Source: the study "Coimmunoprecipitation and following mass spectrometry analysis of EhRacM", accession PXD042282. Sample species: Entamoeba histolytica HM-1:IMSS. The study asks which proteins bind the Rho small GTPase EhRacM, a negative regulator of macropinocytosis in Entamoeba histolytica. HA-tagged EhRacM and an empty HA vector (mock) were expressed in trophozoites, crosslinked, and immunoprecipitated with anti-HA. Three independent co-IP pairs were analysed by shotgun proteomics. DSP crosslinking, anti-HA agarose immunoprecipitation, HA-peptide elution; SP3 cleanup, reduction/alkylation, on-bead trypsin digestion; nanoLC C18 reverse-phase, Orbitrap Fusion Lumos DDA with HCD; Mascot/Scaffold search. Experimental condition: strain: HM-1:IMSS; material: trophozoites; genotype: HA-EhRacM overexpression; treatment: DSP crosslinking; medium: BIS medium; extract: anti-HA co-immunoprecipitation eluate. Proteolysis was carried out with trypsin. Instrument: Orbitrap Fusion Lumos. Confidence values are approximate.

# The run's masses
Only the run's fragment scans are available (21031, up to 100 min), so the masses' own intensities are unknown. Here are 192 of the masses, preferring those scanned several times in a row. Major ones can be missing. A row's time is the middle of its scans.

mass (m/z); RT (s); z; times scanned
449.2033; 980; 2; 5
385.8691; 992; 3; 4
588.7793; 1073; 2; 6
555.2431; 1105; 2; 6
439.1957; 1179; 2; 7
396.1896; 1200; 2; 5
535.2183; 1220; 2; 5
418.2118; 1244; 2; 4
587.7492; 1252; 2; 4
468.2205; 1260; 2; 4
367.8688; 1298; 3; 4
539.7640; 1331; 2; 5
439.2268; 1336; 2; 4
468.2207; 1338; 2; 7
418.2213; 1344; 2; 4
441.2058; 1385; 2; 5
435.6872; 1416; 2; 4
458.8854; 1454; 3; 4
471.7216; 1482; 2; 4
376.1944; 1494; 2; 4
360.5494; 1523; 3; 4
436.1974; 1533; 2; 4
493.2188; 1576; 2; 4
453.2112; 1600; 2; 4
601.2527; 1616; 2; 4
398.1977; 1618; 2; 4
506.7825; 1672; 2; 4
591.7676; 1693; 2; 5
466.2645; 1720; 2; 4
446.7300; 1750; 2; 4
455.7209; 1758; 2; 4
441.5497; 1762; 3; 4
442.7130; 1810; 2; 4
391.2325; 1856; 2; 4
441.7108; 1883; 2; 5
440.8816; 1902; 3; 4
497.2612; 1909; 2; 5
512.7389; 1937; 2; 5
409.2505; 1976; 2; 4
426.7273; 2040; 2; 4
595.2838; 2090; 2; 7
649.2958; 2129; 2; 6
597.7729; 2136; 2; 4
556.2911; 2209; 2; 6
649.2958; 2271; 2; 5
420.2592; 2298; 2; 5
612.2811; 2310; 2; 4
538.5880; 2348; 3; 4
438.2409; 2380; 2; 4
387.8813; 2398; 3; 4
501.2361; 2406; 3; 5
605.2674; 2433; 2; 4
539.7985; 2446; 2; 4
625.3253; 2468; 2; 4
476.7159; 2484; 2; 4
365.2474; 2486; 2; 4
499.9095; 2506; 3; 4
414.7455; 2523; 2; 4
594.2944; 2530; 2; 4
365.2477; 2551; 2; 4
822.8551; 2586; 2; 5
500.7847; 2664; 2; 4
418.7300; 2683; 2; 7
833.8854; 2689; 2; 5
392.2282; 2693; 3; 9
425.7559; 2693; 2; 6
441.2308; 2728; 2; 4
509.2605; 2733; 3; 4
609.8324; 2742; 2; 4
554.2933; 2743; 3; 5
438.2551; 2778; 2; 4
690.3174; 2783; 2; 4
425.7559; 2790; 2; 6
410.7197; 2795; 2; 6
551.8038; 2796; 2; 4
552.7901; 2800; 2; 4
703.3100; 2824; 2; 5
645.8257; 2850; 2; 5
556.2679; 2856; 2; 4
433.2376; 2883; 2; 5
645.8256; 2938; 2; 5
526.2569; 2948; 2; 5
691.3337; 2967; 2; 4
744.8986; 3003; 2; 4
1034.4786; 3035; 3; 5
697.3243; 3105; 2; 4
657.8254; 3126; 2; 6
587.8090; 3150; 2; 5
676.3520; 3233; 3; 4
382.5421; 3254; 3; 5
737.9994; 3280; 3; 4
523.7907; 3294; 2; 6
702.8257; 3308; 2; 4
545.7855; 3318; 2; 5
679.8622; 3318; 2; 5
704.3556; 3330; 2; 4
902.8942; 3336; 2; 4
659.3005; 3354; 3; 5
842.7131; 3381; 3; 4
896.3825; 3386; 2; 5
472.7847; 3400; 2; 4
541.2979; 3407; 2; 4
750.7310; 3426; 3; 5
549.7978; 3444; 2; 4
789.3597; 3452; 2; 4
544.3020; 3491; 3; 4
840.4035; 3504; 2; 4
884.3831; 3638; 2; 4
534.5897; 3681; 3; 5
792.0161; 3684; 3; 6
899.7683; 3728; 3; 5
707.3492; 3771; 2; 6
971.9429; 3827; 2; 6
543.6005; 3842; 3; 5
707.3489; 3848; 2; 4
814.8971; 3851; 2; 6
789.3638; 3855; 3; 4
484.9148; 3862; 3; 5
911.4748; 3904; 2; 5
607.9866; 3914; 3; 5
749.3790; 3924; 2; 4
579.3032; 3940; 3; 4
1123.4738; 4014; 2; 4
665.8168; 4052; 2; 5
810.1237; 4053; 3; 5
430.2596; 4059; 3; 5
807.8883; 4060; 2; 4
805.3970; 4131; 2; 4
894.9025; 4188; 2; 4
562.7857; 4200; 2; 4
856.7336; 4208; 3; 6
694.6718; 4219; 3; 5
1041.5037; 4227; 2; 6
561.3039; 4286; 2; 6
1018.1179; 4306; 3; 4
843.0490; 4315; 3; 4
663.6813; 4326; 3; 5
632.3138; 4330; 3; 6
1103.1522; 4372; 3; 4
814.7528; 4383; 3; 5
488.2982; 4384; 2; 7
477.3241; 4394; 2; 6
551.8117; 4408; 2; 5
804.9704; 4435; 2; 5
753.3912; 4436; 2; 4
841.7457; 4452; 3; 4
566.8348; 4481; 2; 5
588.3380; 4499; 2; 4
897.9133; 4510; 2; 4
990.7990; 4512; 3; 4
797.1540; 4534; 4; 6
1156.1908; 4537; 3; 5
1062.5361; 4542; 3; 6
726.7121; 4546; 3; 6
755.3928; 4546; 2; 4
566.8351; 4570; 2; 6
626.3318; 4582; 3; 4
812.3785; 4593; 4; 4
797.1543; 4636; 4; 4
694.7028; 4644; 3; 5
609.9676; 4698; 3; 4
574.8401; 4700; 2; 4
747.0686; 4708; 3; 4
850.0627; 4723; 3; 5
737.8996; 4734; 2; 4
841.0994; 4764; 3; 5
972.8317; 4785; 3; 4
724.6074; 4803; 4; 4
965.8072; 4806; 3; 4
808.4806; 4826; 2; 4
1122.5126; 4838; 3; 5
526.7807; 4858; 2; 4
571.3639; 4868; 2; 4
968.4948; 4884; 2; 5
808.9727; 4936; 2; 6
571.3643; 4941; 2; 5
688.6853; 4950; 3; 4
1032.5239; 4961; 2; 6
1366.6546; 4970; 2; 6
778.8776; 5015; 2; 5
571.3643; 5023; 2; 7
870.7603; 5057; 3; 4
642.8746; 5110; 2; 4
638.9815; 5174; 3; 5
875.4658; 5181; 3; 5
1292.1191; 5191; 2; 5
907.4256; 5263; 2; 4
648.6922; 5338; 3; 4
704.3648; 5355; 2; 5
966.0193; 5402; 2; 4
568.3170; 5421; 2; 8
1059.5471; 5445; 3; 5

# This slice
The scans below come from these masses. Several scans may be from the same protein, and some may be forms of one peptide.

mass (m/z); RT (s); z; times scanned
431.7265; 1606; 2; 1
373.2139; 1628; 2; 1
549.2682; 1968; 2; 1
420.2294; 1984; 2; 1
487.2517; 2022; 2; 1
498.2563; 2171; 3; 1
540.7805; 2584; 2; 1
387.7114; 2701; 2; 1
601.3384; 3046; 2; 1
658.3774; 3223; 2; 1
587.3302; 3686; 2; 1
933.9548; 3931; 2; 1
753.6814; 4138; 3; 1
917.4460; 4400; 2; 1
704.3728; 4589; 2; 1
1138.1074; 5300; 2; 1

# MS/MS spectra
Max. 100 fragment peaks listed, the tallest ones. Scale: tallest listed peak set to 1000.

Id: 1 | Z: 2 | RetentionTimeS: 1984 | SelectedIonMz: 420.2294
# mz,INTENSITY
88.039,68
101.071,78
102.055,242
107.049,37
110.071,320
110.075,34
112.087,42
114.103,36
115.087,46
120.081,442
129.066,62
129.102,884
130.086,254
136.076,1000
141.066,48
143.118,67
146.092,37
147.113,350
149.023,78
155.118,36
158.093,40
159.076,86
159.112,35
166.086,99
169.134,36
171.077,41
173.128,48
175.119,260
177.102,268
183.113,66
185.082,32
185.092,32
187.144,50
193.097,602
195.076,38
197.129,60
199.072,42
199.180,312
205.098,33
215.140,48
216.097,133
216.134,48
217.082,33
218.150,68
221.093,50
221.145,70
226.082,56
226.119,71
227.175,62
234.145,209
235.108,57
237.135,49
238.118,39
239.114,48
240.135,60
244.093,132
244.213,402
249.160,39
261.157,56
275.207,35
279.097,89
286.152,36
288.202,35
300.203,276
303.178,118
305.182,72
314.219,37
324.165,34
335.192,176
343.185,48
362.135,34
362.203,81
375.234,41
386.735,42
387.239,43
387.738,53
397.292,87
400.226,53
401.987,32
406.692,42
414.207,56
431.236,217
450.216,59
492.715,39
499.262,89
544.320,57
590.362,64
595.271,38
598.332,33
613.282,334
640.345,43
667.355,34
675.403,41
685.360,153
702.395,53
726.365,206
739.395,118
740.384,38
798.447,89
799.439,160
Interpreted peaks: 147.113 y1 +K; 234.145 y2 +S; 335.192 y3 +T; 450.216 y4 +D; 613.282 y5 +Y; 726.365 y6 +L; 227.175 b2 +IL; 129.102 y1-H2O; 130.086 y1-NH3; 216.134 y2-H2O; 595.271 y5-H2O; 199.180 a2; 88.039 imm. D; 136.076 imm. Y
Best candidate: ILYDTSK
Est. probability: 0.99
From: Protein kinase, putative (EHI_184540, C4M6T0)
Probable second peptide in the scan: GYNELSVHTNK/3 at m/z 421.21, with 221.093 b2; 261.157 y2; 362.203 y3; 499.262 y4; 598.332 y5; 685.360 y6; 798.447 y7

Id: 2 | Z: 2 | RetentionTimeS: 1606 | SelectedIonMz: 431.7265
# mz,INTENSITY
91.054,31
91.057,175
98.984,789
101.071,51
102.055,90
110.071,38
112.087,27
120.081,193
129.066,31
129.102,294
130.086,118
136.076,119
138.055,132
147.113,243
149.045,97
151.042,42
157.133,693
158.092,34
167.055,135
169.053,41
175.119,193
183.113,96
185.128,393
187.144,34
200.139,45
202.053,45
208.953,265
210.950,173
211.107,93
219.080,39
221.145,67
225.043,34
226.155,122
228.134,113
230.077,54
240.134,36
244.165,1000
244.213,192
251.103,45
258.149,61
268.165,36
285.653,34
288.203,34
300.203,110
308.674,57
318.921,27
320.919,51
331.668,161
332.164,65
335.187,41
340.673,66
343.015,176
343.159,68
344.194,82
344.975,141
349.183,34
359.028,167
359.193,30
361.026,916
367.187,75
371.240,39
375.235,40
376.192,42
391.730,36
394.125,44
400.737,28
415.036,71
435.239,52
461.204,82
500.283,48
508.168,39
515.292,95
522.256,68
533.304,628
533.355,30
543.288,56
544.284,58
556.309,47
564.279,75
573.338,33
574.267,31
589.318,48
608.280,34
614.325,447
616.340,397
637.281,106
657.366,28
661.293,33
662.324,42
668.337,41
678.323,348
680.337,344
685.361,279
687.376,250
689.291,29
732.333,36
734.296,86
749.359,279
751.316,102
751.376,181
Interpreted peaks: 175.119 y1 +R; 288.203 y2 +I; 435.239 y3 +M[Oxidation]; 564.279 y4 +E; 678.323 y5 +N; 749.359 y6 +A; 185.128 b2 +LA; 158.092 y1-NH3; 371.240 y3-CH4SO; 500.283 y4-CH4SO; 614.325 y5-CH4SO; 661.293 y5-NH3; 685.361 y6-CH4SO; 732.333 y6-NH3; 157.133 a2; 102.055 imm. E; 112.087 imm. R-NH3
Best candidate: LANEM[Oxidation]IR
Est. probability: 0.99
From: Alanine--tRNA ligase (EHI_198790, C4LWS5)

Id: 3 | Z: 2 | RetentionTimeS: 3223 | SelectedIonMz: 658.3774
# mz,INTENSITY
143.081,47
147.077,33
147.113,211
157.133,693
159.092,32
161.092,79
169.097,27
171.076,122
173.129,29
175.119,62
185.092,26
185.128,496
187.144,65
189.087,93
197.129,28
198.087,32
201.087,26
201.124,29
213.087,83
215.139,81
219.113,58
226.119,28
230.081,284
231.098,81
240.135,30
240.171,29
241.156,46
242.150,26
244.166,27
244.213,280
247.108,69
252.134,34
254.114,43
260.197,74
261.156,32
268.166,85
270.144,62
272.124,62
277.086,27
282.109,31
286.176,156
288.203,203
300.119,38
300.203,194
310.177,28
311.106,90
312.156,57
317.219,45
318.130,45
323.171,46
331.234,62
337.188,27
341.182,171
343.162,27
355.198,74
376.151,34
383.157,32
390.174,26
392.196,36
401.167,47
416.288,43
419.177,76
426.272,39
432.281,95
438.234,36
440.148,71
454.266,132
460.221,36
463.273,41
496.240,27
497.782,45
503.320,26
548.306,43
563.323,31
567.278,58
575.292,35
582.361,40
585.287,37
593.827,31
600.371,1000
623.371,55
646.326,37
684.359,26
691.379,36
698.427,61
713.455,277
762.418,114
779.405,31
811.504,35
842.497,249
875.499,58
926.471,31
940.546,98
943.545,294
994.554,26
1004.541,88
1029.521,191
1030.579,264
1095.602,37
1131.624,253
Interpreted peaks: 147.113 y1 +K; 260.197 y2 +I; 331.234 y3 +A; 432.281 y4 +T; 503.320 y5 +A; 600.371 y6 +P; 713.455 y7 +I; 842.497 y8 +E; 943.545 y9 +T; 1030.579 y10 +S; 1131.624 y11 +T; 185.128 b2 +AL; 286.176 b3 +T; 582.361 y6-H2O; 463.273 y9-H2O^2+; 268.166 b3-H2O; 355.198 b4-H2O; 585.287 b6-H2O; 157.133 a2; 161.092 int. TS-CO; 169.097 int. PA; 171.076 int. TS-H2O; 187.144 int. LT-CO; 189.087 int. TS; 197.129 int. LT-H2O; 213.087 int. TE-H2O; 215.139 int. LT; 231.098 int. TE; 252.134 int. PAT-H2O; 270.144 int. PAT; 300.119 int. STE-H2O; 318.130 int. STE; 341.182 int. PATA; 419.177 int. TSTE; 454.266 int. PATAI
Best candidate: ALTSTEIPATAIK
Est. probability: 0.99
From: Alanine--tRNA ligase (EHI_198790, C4LWS5)

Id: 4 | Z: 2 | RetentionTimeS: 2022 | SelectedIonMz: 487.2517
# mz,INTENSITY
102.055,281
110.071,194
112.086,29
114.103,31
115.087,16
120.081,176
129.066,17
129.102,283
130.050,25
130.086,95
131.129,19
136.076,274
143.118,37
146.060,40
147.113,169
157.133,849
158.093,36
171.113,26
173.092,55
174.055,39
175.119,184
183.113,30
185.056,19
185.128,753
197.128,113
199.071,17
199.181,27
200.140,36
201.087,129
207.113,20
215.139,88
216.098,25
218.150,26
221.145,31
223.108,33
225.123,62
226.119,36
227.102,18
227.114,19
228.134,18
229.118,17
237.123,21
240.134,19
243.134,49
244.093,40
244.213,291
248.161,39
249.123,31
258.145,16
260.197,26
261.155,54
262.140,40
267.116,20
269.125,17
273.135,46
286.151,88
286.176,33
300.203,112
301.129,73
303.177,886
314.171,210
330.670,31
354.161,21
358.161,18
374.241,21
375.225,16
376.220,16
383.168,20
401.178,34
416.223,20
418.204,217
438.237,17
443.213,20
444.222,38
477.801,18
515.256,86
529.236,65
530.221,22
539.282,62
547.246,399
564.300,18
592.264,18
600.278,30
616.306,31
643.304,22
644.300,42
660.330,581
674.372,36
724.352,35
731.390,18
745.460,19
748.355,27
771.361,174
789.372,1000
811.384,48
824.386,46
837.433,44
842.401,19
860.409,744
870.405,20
Interpreted peaks: 175.119 y1 +R; 303.177 y2 +Q; 418.204 y3 +D; 547.246 y4 +E; 660.330 y5 +L; 330.670 y5^2+; 789.372 y6 +E; 860.409 y7 +A; 185.128 b2 +LA; 314.171 b3 +E; 158.093 y1-NH3; 286.151 y2-NH3; 401.178 y3-NH3; 529.236 y4-H2O; 530.221 y4-NH3; 643.304 y5-NH3; 771.361 y6-H2O; 842.401 y7-H2O; 157.133 a2; 286.176 a3; 173.092 int. AE-CO; 201.087 int. AE; 215.139 int. EL-CO; 216.098 int. DQ-CO; 225.123 int. EL-H2O; 243.134 int. EL; 244.093 int. DQ; 358.161 int. LED; 443.213 int. AELE; 102.055 imm. E; 112.086 imm. R-NH3
Best candidate: LAELEDQR
Est. probability: 0.99
From: Alanine--tRNA ligase (EHI_198790, C4LWS5)
Probable second peptide in the scan: HYAVEIDK/2 at m/z 487.75, with 147.113 y1; 262.140 y2; 301.129 b2; 375.225 y3; 600.278 b5; 674.372 y6; 837.433 y7

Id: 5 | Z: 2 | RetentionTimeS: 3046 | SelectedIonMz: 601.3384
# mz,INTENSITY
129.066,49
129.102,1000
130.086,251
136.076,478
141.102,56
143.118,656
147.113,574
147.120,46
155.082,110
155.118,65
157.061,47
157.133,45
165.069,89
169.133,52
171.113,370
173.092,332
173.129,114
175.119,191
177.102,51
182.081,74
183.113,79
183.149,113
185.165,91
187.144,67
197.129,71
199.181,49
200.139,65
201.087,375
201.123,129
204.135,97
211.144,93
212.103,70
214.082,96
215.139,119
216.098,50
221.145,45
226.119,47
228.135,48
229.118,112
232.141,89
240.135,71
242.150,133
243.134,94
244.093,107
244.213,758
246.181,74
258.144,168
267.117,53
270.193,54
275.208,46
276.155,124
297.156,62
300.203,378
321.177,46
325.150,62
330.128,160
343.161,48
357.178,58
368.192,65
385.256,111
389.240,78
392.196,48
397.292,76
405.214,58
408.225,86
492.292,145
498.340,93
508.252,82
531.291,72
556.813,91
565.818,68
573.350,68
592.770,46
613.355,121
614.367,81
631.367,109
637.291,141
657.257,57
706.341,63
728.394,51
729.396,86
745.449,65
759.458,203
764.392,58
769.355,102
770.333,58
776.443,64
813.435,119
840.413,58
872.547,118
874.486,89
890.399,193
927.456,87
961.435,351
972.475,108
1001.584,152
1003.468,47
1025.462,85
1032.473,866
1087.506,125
Interpreted peaks: 147.113 y1 +K; 276.155 y2 +E; 389.240 y3 +L; 631.367 y5 +EI; 759.458 y6 +K; 872.547 y7 +L; 1001.584 y8 +E; 565.818 y9^2+ +E; 201.087 b2 +AE; 330.128 b3 +E; 813.435 b7; 129.102 y1-H2O; 130.086 y1-NH3; 258.144 y2-H2O; 613.355 y5-H2O; 492.292 y8-H2O^2+; 556.813 y9-H2O^2+; 173.092 a2
Best candidate: AEELKEILEK
Est. probability: 0.99
From: Alanine--tRNA ligase (EHI_198790, C4LWS5)
Probable second peptide in the scan: LDNEDDLPLR/2 at m/z 600.30, with 175.119 y1; 229.118 b2; 343.161 b3; 385.256 y3; 498.340 y4; 728.394 y6

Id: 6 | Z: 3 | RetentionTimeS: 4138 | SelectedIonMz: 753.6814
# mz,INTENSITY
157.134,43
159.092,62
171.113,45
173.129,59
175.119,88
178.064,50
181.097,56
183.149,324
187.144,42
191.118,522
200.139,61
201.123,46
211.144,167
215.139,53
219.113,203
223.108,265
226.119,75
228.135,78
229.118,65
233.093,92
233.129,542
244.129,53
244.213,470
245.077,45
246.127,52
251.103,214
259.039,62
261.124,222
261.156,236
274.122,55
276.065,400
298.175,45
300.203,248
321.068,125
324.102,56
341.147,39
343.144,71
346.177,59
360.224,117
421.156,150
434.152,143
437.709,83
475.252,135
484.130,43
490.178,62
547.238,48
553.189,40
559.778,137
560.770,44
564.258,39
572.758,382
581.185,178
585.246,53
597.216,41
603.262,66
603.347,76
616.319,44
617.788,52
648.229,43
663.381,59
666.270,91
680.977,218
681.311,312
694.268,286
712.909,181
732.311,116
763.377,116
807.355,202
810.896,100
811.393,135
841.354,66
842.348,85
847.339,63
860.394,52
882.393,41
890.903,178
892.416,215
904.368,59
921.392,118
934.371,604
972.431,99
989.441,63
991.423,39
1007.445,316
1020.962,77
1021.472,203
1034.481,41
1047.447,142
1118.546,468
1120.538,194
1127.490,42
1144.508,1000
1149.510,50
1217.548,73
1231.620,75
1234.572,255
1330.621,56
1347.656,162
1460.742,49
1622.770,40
Interpreted peaks: 261.156 y2 +NK; 360.224 y3 +V; 475.252 y4 +D; 603.347 y5 +K; 763.377 y6 +C[Carbamidomethyl]; 892.416 y7 +E; 1007.445 y8 +D; 1120.538 y9 +L; 560.770 y9^2+; 1234.572 y10 +N; 617.788 y10^2+; 1347.656 y11 +L; 1460.742 y12 +L; 810.896 y13^2+ +C[Carbamidomethyl]; 890.903 y14^2+ +C[Carbamidomethyl]; 972.431 y15^2+ +Y; 1020.962 y16^2+ +P; 680.977 y16^3+; 219.113 b2 +FA; 244.129 y2-NH3; 437.709 y7-H2O^2+; 989.441 y8-H2O; 1217.548 y10-NH3; 1330.621 y11-NH3; 882.393 y14-NH3^2+; 991.423 b16-NH3^2+; 191.118 a2; 421.156 int. PYC[Carbamidomethyl]; 434.152 int. C[Carbamidomethyl]C[Carbamidomethyl]L; 484.130 int. YC[Carbamidomethyl]C[Carbamidomethyl]; 547.238 int. C[Carbamidomethyl]C[Carbamidomethyl]LL; 581.185 int. PYC[Carbamidomethyl]C[Carbamidomethyl]; 597.216 int. YC[Carbamidomethyl]C[Carbamidomethyl]L; 694.268 int. PYC[Carbamidomethyl]C[Carbamidomethyl]L; 807.355 int. PYC[Carbamidomethyl]C[Carbamidomethyl]LL; 681.311 y16^3+ isotope; 811.393 y13^2+ isotope
Best candidate: FAPYC[Carbamidomethyl]C[Carbamidomethyl]LLNLDEC[Carbamidomethyl]KDVNK
Est. probability: 0.99
From: Alanine--tRNA ligase (EHI_198790, C4LWS5)

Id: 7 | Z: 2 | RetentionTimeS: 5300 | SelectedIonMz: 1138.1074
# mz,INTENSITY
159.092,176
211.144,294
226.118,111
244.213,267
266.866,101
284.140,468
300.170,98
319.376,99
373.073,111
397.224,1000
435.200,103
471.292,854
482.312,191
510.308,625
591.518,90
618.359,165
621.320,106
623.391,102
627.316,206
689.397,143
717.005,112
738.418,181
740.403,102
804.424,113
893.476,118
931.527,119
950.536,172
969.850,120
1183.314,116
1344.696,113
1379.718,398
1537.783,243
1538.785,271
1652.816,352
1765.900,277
Interpreted peaks: 471.292 y5; 618.359 y6 +F; 689.397 y7 +A; 931.527 y9 +LE; 1379.718 y13; 1537.783 y15 +GT; 1652.816 y16 +N[Deamidated]; 1765.900 y17 +I; 211.144 b2 +IP; 397.224 b3 +W; 510.308 b4 +L; 623.391 b5 +I; 738.418 b6 +N[Deamidated]; 482.312 a4; 226.118 int. PGA; 284.140 int. PW; 300.170 int. WL; 159.092 imm. W; 1538.785 y15 isotope
Best candidate: IPWLIN[Deamidated]GTPTSYLEAFPGAVK
Est. probability: 0.99
From: Alanine--tRNA ligase (EHI_198790, C4LWS5)

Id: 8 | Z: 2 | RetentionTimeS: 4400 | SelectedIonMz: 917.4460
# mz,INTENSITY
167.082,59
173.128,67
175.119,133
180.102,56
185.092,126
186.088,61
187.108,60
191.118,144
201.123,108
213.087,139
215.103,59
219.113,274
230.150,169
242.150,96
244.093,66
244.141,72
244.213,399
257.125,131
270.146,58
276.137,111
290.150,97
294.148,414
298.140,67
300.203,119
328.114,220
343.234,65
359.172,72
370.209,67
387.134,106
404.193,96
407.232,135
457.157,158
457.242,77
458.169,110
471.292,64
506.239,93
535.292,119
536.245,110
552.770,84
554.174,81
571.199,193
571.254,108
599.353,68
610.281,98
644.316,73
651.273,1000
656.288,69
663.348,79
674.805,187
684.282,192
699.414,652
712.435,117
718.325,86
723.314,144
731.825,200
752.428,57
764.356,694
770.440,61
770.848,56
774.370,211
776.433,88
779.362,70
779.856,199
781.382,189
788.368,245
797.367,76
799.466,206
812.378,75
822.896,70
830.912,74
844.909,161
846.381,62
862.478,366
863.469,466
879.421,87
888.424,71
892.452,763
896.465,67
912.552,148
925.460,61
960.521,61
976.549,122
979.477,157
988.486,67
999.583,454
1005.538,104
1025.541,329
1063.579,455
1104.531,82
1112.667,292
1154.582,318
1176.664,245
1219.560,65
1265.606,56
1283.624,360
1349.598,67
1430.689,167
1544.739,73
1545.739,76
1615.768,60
Interpreted peaks: 175.119 y1 +R; 699.414 y6; 862.478 y7 +Y; 1025.541 y8 +Y; 1154.582 y9 +E; 1283.624 y10 +E; 1430.689 y11 +F; 1544.739 y12 +N; 1615.768 y13 +A; 219.113 b2 +FA; 290.150 b3 +A; 404.193 b4 +N; 1265.606 y10-H2O; 764.356 y12-NH3^2+; 191.118 a2; 257.125 int. AAN; 1545.739 y12 isotope
Best candidate: FAANFEEYYPVNTLR
Est. probability: 0.99
From: Alanine--tRNA ligase (EHI_198790, C4LWS5)

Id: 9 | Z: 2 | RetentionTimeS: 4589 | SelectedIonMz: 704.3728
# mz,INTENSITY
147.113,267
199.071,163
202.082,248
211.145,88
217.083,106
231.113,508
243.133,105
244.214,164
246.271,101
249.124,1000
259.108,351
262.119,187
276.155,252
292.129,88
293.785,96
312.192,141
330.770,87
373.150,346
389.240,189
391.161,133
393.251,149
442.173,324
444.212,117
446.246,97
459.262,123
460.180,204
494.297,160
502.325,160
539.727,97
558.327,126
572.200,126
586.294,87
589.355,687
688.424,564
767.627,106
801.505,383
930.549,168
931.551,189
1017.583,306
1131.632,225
Interpreted peaks: 147.113 y1 +K; 276.155 y2 +E; 389.240 y3 +L; 502.325 y4 +I; 589.355 y5 +S; 688.424 y6 +V; 801.505 y7 +I; 930.549 y8 +E; 1017.583 y9 +S; 1131.632 y10 +N; 391.161 b3 +EFN; 259.108 b2-H2O; 373.150 b3-H2O; 460.180 b4-H2O; 249.124 a2; 199.071 int. SE-H2O; 202.082 int. NS; 217.083 int. SE; 243.133 int. EI; 262.119 int. FN; 444.212 int. NSEI; 931.551 y8 isotope
Best candidate: EFNSEIVSILEK
Est. probability: 0.99
From: Alanine--tRNA ligase (EHI_198790, C4LWS5)

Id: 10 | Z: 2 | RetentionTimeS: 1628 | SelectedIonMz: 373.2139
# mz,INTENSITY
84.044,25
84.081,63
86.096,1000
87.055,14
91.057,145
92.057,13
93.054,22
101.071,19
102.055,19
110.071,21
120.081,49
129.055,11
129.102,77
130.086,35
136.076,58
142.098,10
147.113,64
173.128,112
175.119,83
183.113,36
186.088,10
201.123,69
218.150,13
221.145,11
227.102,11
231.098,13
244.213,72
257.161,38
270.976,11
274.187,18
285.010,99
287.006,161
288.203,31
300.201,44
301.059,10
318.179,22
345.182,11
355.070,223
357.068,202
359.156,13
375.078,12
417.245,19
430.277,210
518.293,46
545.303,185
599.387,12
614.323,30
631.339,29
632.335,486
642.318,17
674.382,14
Interpreted peaks: 175.119 y1 +R; 274.187 y2 +V; 430.277 y4 +GV; 545.303 y5 +D; 632.335 y6 +S; 201.123 b2 +IS; 257.161 y2-NH3; 614.323 y6-H2O; 183.113 b2-H2O; 173.128 a2; 359.156 int. SDGV; 86.096 imm. L/I
Best candidate: ISDGVVR
Est. probability: 0.85
From: Alanine--tRNA ligase (EHI_198790, C4LWS5)

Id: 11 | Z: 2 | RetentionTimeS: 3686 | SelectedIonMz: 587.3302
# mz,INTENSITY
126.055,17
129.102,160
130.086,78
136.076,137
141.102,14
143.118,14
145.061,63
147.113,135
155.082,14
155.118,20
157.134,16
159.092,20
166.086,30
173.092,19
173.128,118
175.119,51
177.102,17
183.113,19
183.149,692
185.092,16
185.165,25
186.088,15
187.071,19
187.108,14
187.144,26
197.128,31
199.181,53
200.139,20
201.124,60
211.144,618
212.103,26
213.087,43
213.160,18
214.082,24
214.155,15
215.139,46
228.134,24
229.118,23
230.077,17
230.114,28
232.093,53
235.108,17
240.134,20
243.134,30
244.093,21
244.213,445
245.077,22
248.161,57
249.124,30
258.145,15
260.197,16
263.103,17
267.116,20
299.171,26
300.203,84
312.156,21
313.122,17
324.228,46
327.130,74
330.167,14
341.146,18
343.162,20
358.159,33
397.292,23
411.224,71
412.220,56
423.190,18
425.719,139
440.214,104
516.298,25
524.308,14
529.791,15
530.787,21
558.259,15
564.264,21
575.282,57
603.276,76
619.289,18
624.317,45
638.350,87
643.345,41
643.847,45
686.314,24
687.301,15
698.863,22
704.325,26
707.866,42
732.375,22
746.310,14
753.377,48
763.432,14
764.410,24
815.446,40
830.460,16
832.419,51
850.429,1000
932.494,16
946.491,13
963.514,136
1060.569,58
Interpreted peaks: 147.113 y1 +K; 248.161 y2 +T; 411.224 y3 +Y; 524.308 y4 +L; 638.350 y5 +N; 753.377 y6 +D; 850.429 y7 +P; 425.719 y7^2+; 963.514 y8 +I; 1060.569 y9 +P; 530.787 y9^2+; 211.144 b2 +LP; 324.228 b3 +I; 763.432 b7; 129.102 y1-H2O; 130.086 y1-NH3; 832.419 y7-H2O; 946.491 y8-NH3; 183.149 a2; 185.092 int. PD-CO; 200.139 int. NL-CO; 213.087 int. PD; 228.134 int. NL; 230.077 int. DN; 327.130 int. PDN; 343.162 int. DNL; 440.214 int. IPDN; 603.276 int. PDNLY; 704.325 int. PDNLYT; 136.076 imm. Y
Best candidate: LPIPDNLYTK
Est. probability: 0.99
From: Alanine--tRNA ligase (EHI_198790, C4LWS5)

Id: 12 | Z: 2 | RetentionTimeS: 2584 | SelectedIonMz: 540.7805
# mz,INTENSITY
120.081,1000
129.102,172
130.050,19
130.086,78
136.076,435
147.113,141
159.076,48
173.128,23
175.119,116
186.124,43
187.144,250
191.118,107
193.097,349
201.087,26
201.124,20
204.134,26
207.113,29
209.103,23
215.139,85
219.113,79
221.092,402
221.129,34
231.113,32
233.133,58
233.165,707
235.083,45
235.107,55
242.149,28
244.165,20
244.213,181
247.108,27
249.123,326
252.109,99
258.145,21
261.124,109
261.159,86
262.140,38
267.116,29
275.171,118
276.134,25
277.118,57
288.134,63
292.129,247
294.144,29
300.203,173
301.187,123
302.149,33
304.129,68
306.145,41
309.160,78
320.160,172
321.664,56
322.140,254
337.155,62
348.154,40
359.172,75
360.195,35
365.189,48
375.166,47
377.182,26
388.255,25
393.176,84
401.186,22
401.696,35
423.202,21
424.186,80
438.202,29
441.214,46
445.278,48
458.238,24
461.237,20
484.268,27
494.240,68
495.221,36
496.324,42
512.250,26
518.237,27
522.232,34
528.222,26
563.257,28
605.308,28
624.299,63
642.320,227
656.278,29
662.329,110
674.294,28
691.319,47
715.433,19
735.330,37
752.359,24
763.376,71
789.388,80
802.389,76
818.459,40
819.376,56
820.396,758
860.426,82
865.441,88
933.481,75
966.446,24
Interpreted peaks: 147.113 y1 +K; 275.171 y3 +GA; 388.255 y4 +I; 445.278 y5 +G; 605.308 y6 +C[Carbamidomethyl]; 662.329 y7 +G; 763.376 y8 +T; 820.396 y9 +G; 933.481 y10 +I; 261.159 b2 +FI; 129.102 y1-H2O; 130.086 y1-NH3; 201.124 y2-NH3; 258.145 y3-NH3; 802.389 y9-H2O; 401.696 y9-H2O^2+; 458.238 b5-H2O; 233.165 a2; 242.149 int. IGA; 120.081 imm. F
Best candidate: FIGTGC[Carbamidomethyl]GIGAK
Est. probability: 0.99
From: Alanine--tRNA ligase (EHI_198790, C4LWS5)

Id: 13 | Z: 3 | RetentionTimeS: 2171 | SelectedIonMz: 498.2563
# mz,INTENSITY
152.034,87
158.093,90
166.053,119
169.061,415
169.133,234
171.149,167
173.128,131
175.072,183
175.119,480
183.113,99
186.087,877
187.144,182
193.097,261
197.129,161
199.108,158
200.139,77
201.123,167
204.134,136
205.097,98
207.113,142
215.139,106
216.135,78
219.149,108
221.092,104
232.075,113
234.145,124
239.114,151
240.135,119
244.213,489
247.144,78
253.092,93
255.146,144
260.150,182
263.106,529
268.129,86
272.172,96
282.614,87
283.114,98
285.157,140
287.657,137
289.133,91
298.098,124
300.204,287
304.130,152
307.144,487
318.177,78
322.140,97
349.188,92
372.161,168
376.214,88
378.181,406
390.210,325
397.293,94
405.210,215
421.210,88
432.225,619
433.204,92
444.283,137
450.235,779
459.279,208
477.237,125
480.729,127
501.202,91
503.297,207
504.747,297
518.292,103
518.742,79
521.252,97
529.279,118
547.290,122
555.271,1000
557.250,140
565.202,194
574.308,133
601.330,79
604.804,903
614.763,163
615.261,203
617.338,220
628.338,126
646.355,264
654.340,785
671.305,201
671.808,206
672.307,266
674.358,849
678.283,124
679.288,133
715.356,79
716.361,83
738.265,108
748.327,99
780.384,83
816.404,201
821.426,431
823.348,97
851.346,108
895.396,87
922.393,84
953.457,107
Interpreted peaks: 175.119 y1 +R; 459.279 y3 +QR; 574.308 y4 +D; 287.657 y4^2+; 504.747 y8^2+; 555.271 y9^2+ +T; 604.804 y10^2+ +V; 654.340 y11^2+ +V; 186.087 b2 +GQ; 285.157 b3 +V; 672.307 y5-NH3; 169.061 b2-NH3; 268.129 b3-NH3; 158.093 a2; 304.130 int. TGY-H2O; 322.140 int. TGY; 421.210 int. VTGY
Best candidate: GQVVTGYVDDQRR
Est. probability: 0.99
From: Alanine--tRNA ligase (EHI_198790, C4LWS5)
Probable second peptide in the scan: KGYTPVLDC[Carbamidomethyl]HTSHIAC[Carbamidomethyl]K/4 at m/z 497.49, with 307.144 y2; 349.188 b3; 378.181 y3; 450.235 b4; 547.290 b5; 646.355 b6; 715.356 y6; 816.404 y7; 953.457 y8

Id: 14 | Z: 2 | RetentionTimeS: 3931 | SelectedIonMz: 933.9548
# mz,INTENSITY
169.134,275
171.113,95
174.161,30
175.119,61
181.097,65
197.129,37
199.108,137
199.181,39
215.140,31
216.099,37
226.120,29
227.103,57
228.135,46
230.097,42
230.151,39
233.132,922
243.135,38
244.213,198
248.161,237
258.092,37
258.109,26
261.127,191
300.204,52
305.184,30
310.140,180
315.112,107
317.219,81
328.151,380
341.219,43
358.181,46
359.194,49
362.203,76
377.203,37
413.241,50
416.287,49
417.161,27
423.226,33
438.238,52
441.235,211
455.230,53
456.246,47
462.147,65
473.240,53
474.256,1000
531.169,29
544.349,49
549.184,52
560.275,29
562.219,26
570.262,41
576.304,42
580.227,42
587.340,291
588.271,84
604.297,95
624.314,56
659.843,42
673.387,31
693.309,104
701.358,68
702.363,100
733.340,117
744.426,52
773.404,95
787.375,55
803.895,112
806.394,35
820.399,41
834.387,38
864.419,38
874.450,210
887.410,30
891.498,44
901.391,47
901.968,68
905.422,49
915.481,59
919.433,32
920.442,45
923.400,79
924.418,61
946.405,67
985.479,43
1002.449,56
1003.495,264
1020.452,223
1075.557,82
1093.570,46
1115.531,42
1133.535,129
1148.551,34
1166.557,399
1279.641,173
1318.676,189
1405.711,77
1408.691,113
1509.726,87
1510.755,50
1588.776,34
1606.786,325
Interpreted peaks: 248.161 y2 +TK; 377.203 y3 +E; 474.256 y4 +P; 587.340 y5 +I; 702.363 y6 +D; 773.404 y7 +A; 874.450 y8 +T; 1003.495 y9 +E; 1166.557 y10 +Y; 1279.641 y11 +L; 1408.691 y12 +E; 1509.726 y13 +T; 1606.786 y14 +P; 803.895 y14^2+; 261.127 b2 +M[Oxidation]L; 358.181 b3 +P; 588.271 b5 +TE; 701.358 b6 +L; 864.419 b7 +Y; 230.151 y2-H2O; 359.194 y3-H2O; 456.246 y4-H2O; 985.479 y9-H2O; 1148.551 y10-H2O; 1588.776 y14-H2O; 197.129 b2-CH4SO; 570.262 b5-H2O; 233.132 a2; 560.275 a5; 171.113 int. PT-CO; 181.097 int. PT-H2O; 199.108 int. PT; 215.140 int. EL-CO; 227.103 int. PE; 243.135 int. EL; 310.140 int. PTE-H2O; 328.151 int. PTE; 417.161 int. ETAD; 441.235 int. LPTE; 604.297 int. PTELY; 733.340 int. PTELYE
Best candidate: M[Oxidation]LPTELYETADIPETK
Est. probability: 0.99
From: Alanine--tRNA ligase (EHI_198790, C4LWS5)

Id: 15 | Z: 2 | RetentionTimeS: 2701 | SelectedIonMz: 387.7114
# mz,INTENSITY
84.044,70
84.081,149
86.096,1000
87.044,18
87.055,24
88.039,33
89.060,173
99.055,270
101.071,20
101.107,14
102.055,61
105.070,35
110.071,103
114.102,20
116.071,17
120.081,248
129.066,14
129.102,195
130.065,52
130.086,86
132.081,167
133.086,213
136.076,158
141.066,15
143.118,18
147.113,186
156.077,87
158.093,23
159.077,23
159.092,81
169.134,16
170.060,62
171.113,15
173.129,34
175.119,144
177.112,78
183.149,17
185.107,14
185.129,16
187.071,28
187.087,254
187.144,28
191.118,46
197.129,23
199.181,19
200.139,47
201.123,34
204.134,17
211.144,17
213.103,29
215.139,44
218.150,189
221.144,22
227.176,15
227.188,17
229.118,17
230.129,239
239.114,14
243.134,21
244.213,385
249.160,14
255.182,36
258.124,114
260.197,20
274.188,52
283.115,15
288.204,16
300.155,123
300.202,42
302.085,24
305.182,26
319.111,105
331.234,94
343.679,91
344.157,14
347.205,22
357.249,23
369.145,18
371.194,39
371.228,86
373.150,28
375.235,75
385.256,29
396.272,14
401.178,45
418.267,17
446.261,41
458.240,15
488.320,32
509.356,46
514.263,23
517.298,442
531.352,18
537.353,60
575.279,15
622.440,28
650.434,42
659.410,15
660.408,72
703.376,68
Interpreted peaks: 147.113 y1 +K; 218.150 y2 +A; 331.234 y3 +I; 446.261 y4 +D; 517.298 y5 +A; 703.376 y6 +W; 258.124 b2 +AW; 129.102 y1-H2O; 130.086 y1-NH3; 200.139 y2-H2O; 201.123 y2-NH3; 343.679 y6-NH3^2+; 230.129 a2; 300.155 int. ADI; 371.194 int. ADIA; 373.150 int. WAD; 84.081 imm. K-NH3; 86.096 imm. L/I; 88.039 imm. D; 101.107 imm. K; 159.092 imm. W
Best candidate: AWADIAK
Est. probability: 0.99
From: Alanine--tRNA ligase (EHI_198790, C4LWS5)

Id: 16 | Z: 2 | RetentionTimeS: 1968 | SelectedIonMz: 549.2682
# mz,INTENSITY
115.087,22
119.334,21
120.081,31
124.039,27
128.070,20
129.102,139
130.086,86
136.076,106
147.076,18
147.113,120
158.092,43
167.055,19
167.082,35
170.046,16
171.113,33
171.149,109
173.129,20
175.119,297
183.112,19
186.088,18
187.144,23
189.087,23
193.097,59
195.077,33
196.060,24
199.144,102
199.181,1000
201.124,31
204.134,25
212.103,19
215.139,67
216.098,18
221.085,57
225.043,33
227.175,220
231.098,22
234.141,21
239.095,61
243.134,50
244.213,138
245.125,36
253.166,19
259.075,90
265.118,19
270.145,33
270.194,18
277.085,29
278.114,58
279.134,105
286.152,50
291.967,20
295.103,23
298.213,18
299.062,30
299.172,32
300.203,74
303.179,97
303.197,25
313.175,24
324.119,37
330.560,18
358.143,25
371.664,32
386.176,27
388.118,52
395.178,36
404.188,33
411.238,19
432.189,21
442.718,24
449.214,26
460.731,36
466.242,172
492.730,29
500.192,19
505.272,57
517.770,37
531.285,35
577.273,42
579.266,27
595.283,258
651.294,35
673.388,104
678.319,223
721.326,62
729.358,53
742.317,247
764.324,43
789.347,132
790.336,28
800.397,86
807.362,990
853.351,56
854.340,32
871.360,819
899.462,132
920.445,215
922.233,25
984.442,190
Interpreted peaks: 175.119 y1 +R; 303.179 y2 +Q; 466.242 y3 +Y; 595.283 y4 +E; 742.317 y5 +M[Oxidation]; 371.664 y5^2+; 871.360 y6 +E; 984.442 y7 +I; 492.730 y7^2+; 227.175 b2 +II; 158.092 y1-NH3; 286.152 y2-NH3; 449.214 y3-NH3; 577.273 y4-H2O; 678.319 y5-CH4SO; 807.362 y6-CH4SO; 853.351 y6-H2O; 854.340 y6-NH3; 920.445 y7-CH4SO; 460.731 y7-CH4SO^2+; 199.181 a2; 215.139 int. IE-CO; 243.134 int. IE; 259.075 int. EM[Oxidation]-H2O; 277.085 int. EM[Oxidation]; 136.076 imm. Y
Best candidate: IIEM[Oxidation]EYQR
Est. probability: 0.99
From: Alanine--tRNA ligase (EHI_198790, C4LWS5)

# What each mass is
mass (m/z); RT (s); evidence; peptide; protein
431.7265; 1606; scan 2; LANEM[Oxidation]IR; Alanine--tRNA ligase (C4LWS5)
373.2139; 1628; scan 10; ISDGVVR; Alanine--tRNA ligase (C4LWS5)
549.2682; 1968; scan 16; IIEM[Oxidation]EYQR; Alanine--tRNA ligase (C4LWS5)
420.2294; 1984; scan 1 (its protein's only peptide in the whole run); ILYDTSK; Protein kinase, putative (C4M6T0) (rests on one peptide)
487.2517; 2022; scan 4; LAELEDQR; Alanine--tRNA ligase (C4LWS5)
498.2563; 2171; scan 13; GQVVTGYVDDQRR; Alanine--tRNA ligase (C4LWS5)
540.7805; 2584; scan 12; FIGTGC[Carbamidomethyl]GIGAK; Alanine--tRNA ligase (C4LWS5)
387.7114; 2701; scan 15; AWADIAK; Alanine--tRNA ligase (C4LWS5)
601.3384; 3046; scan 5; AEELKEILEK; Alanine--tRNA ligase (C4LWS5)
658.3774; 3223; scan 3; ALTSTEIPATAIK; Alanine--tRNA ligase (C4LWS5)
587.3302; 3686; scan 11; LPIPDNLYTK; Alanine--tRNA ligase (C4LWS5)
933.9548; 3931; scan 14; M[Oxidation]LPTELYETADIPETK; Alanine--tRNA ligase (C4LWS5)
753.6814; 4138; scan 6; FAPYC[Carbamidomethyl]C[Carbamidomethyl]LLNLDEC[Carbamidomethyl]KDVNK; Alanine--tRNA ligase (C4LWS5)
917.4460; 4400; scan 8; FAANFEEYYPVNTLR; Alanine--tRNA ligase (C4LWS5)
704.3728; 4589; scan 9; EFNSEIVSILEK; Alanine--tRNA ligase (C4LWS5)
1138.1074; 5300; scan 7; IPWLIN[Deamidated]GTPTSYLEAFPGAVK; Alanine--tRNA ligase (C4LWS5)

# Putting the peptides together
- Scans 2, 3, 4, 5, 6, 7, 8, 9, 10, 11, 12, 13, 14, 15 and 16: 15 peptides of Alanine--tRNA ligase (EHI_198790, C4LWS5). These scans cover residues 23-37, 75-85, 101-113, 277-297, 315-339, 441-448, 496-513, 516-531, 542-553, 623-635, 693-699, 768-774 and 898-907 of its 980 residues.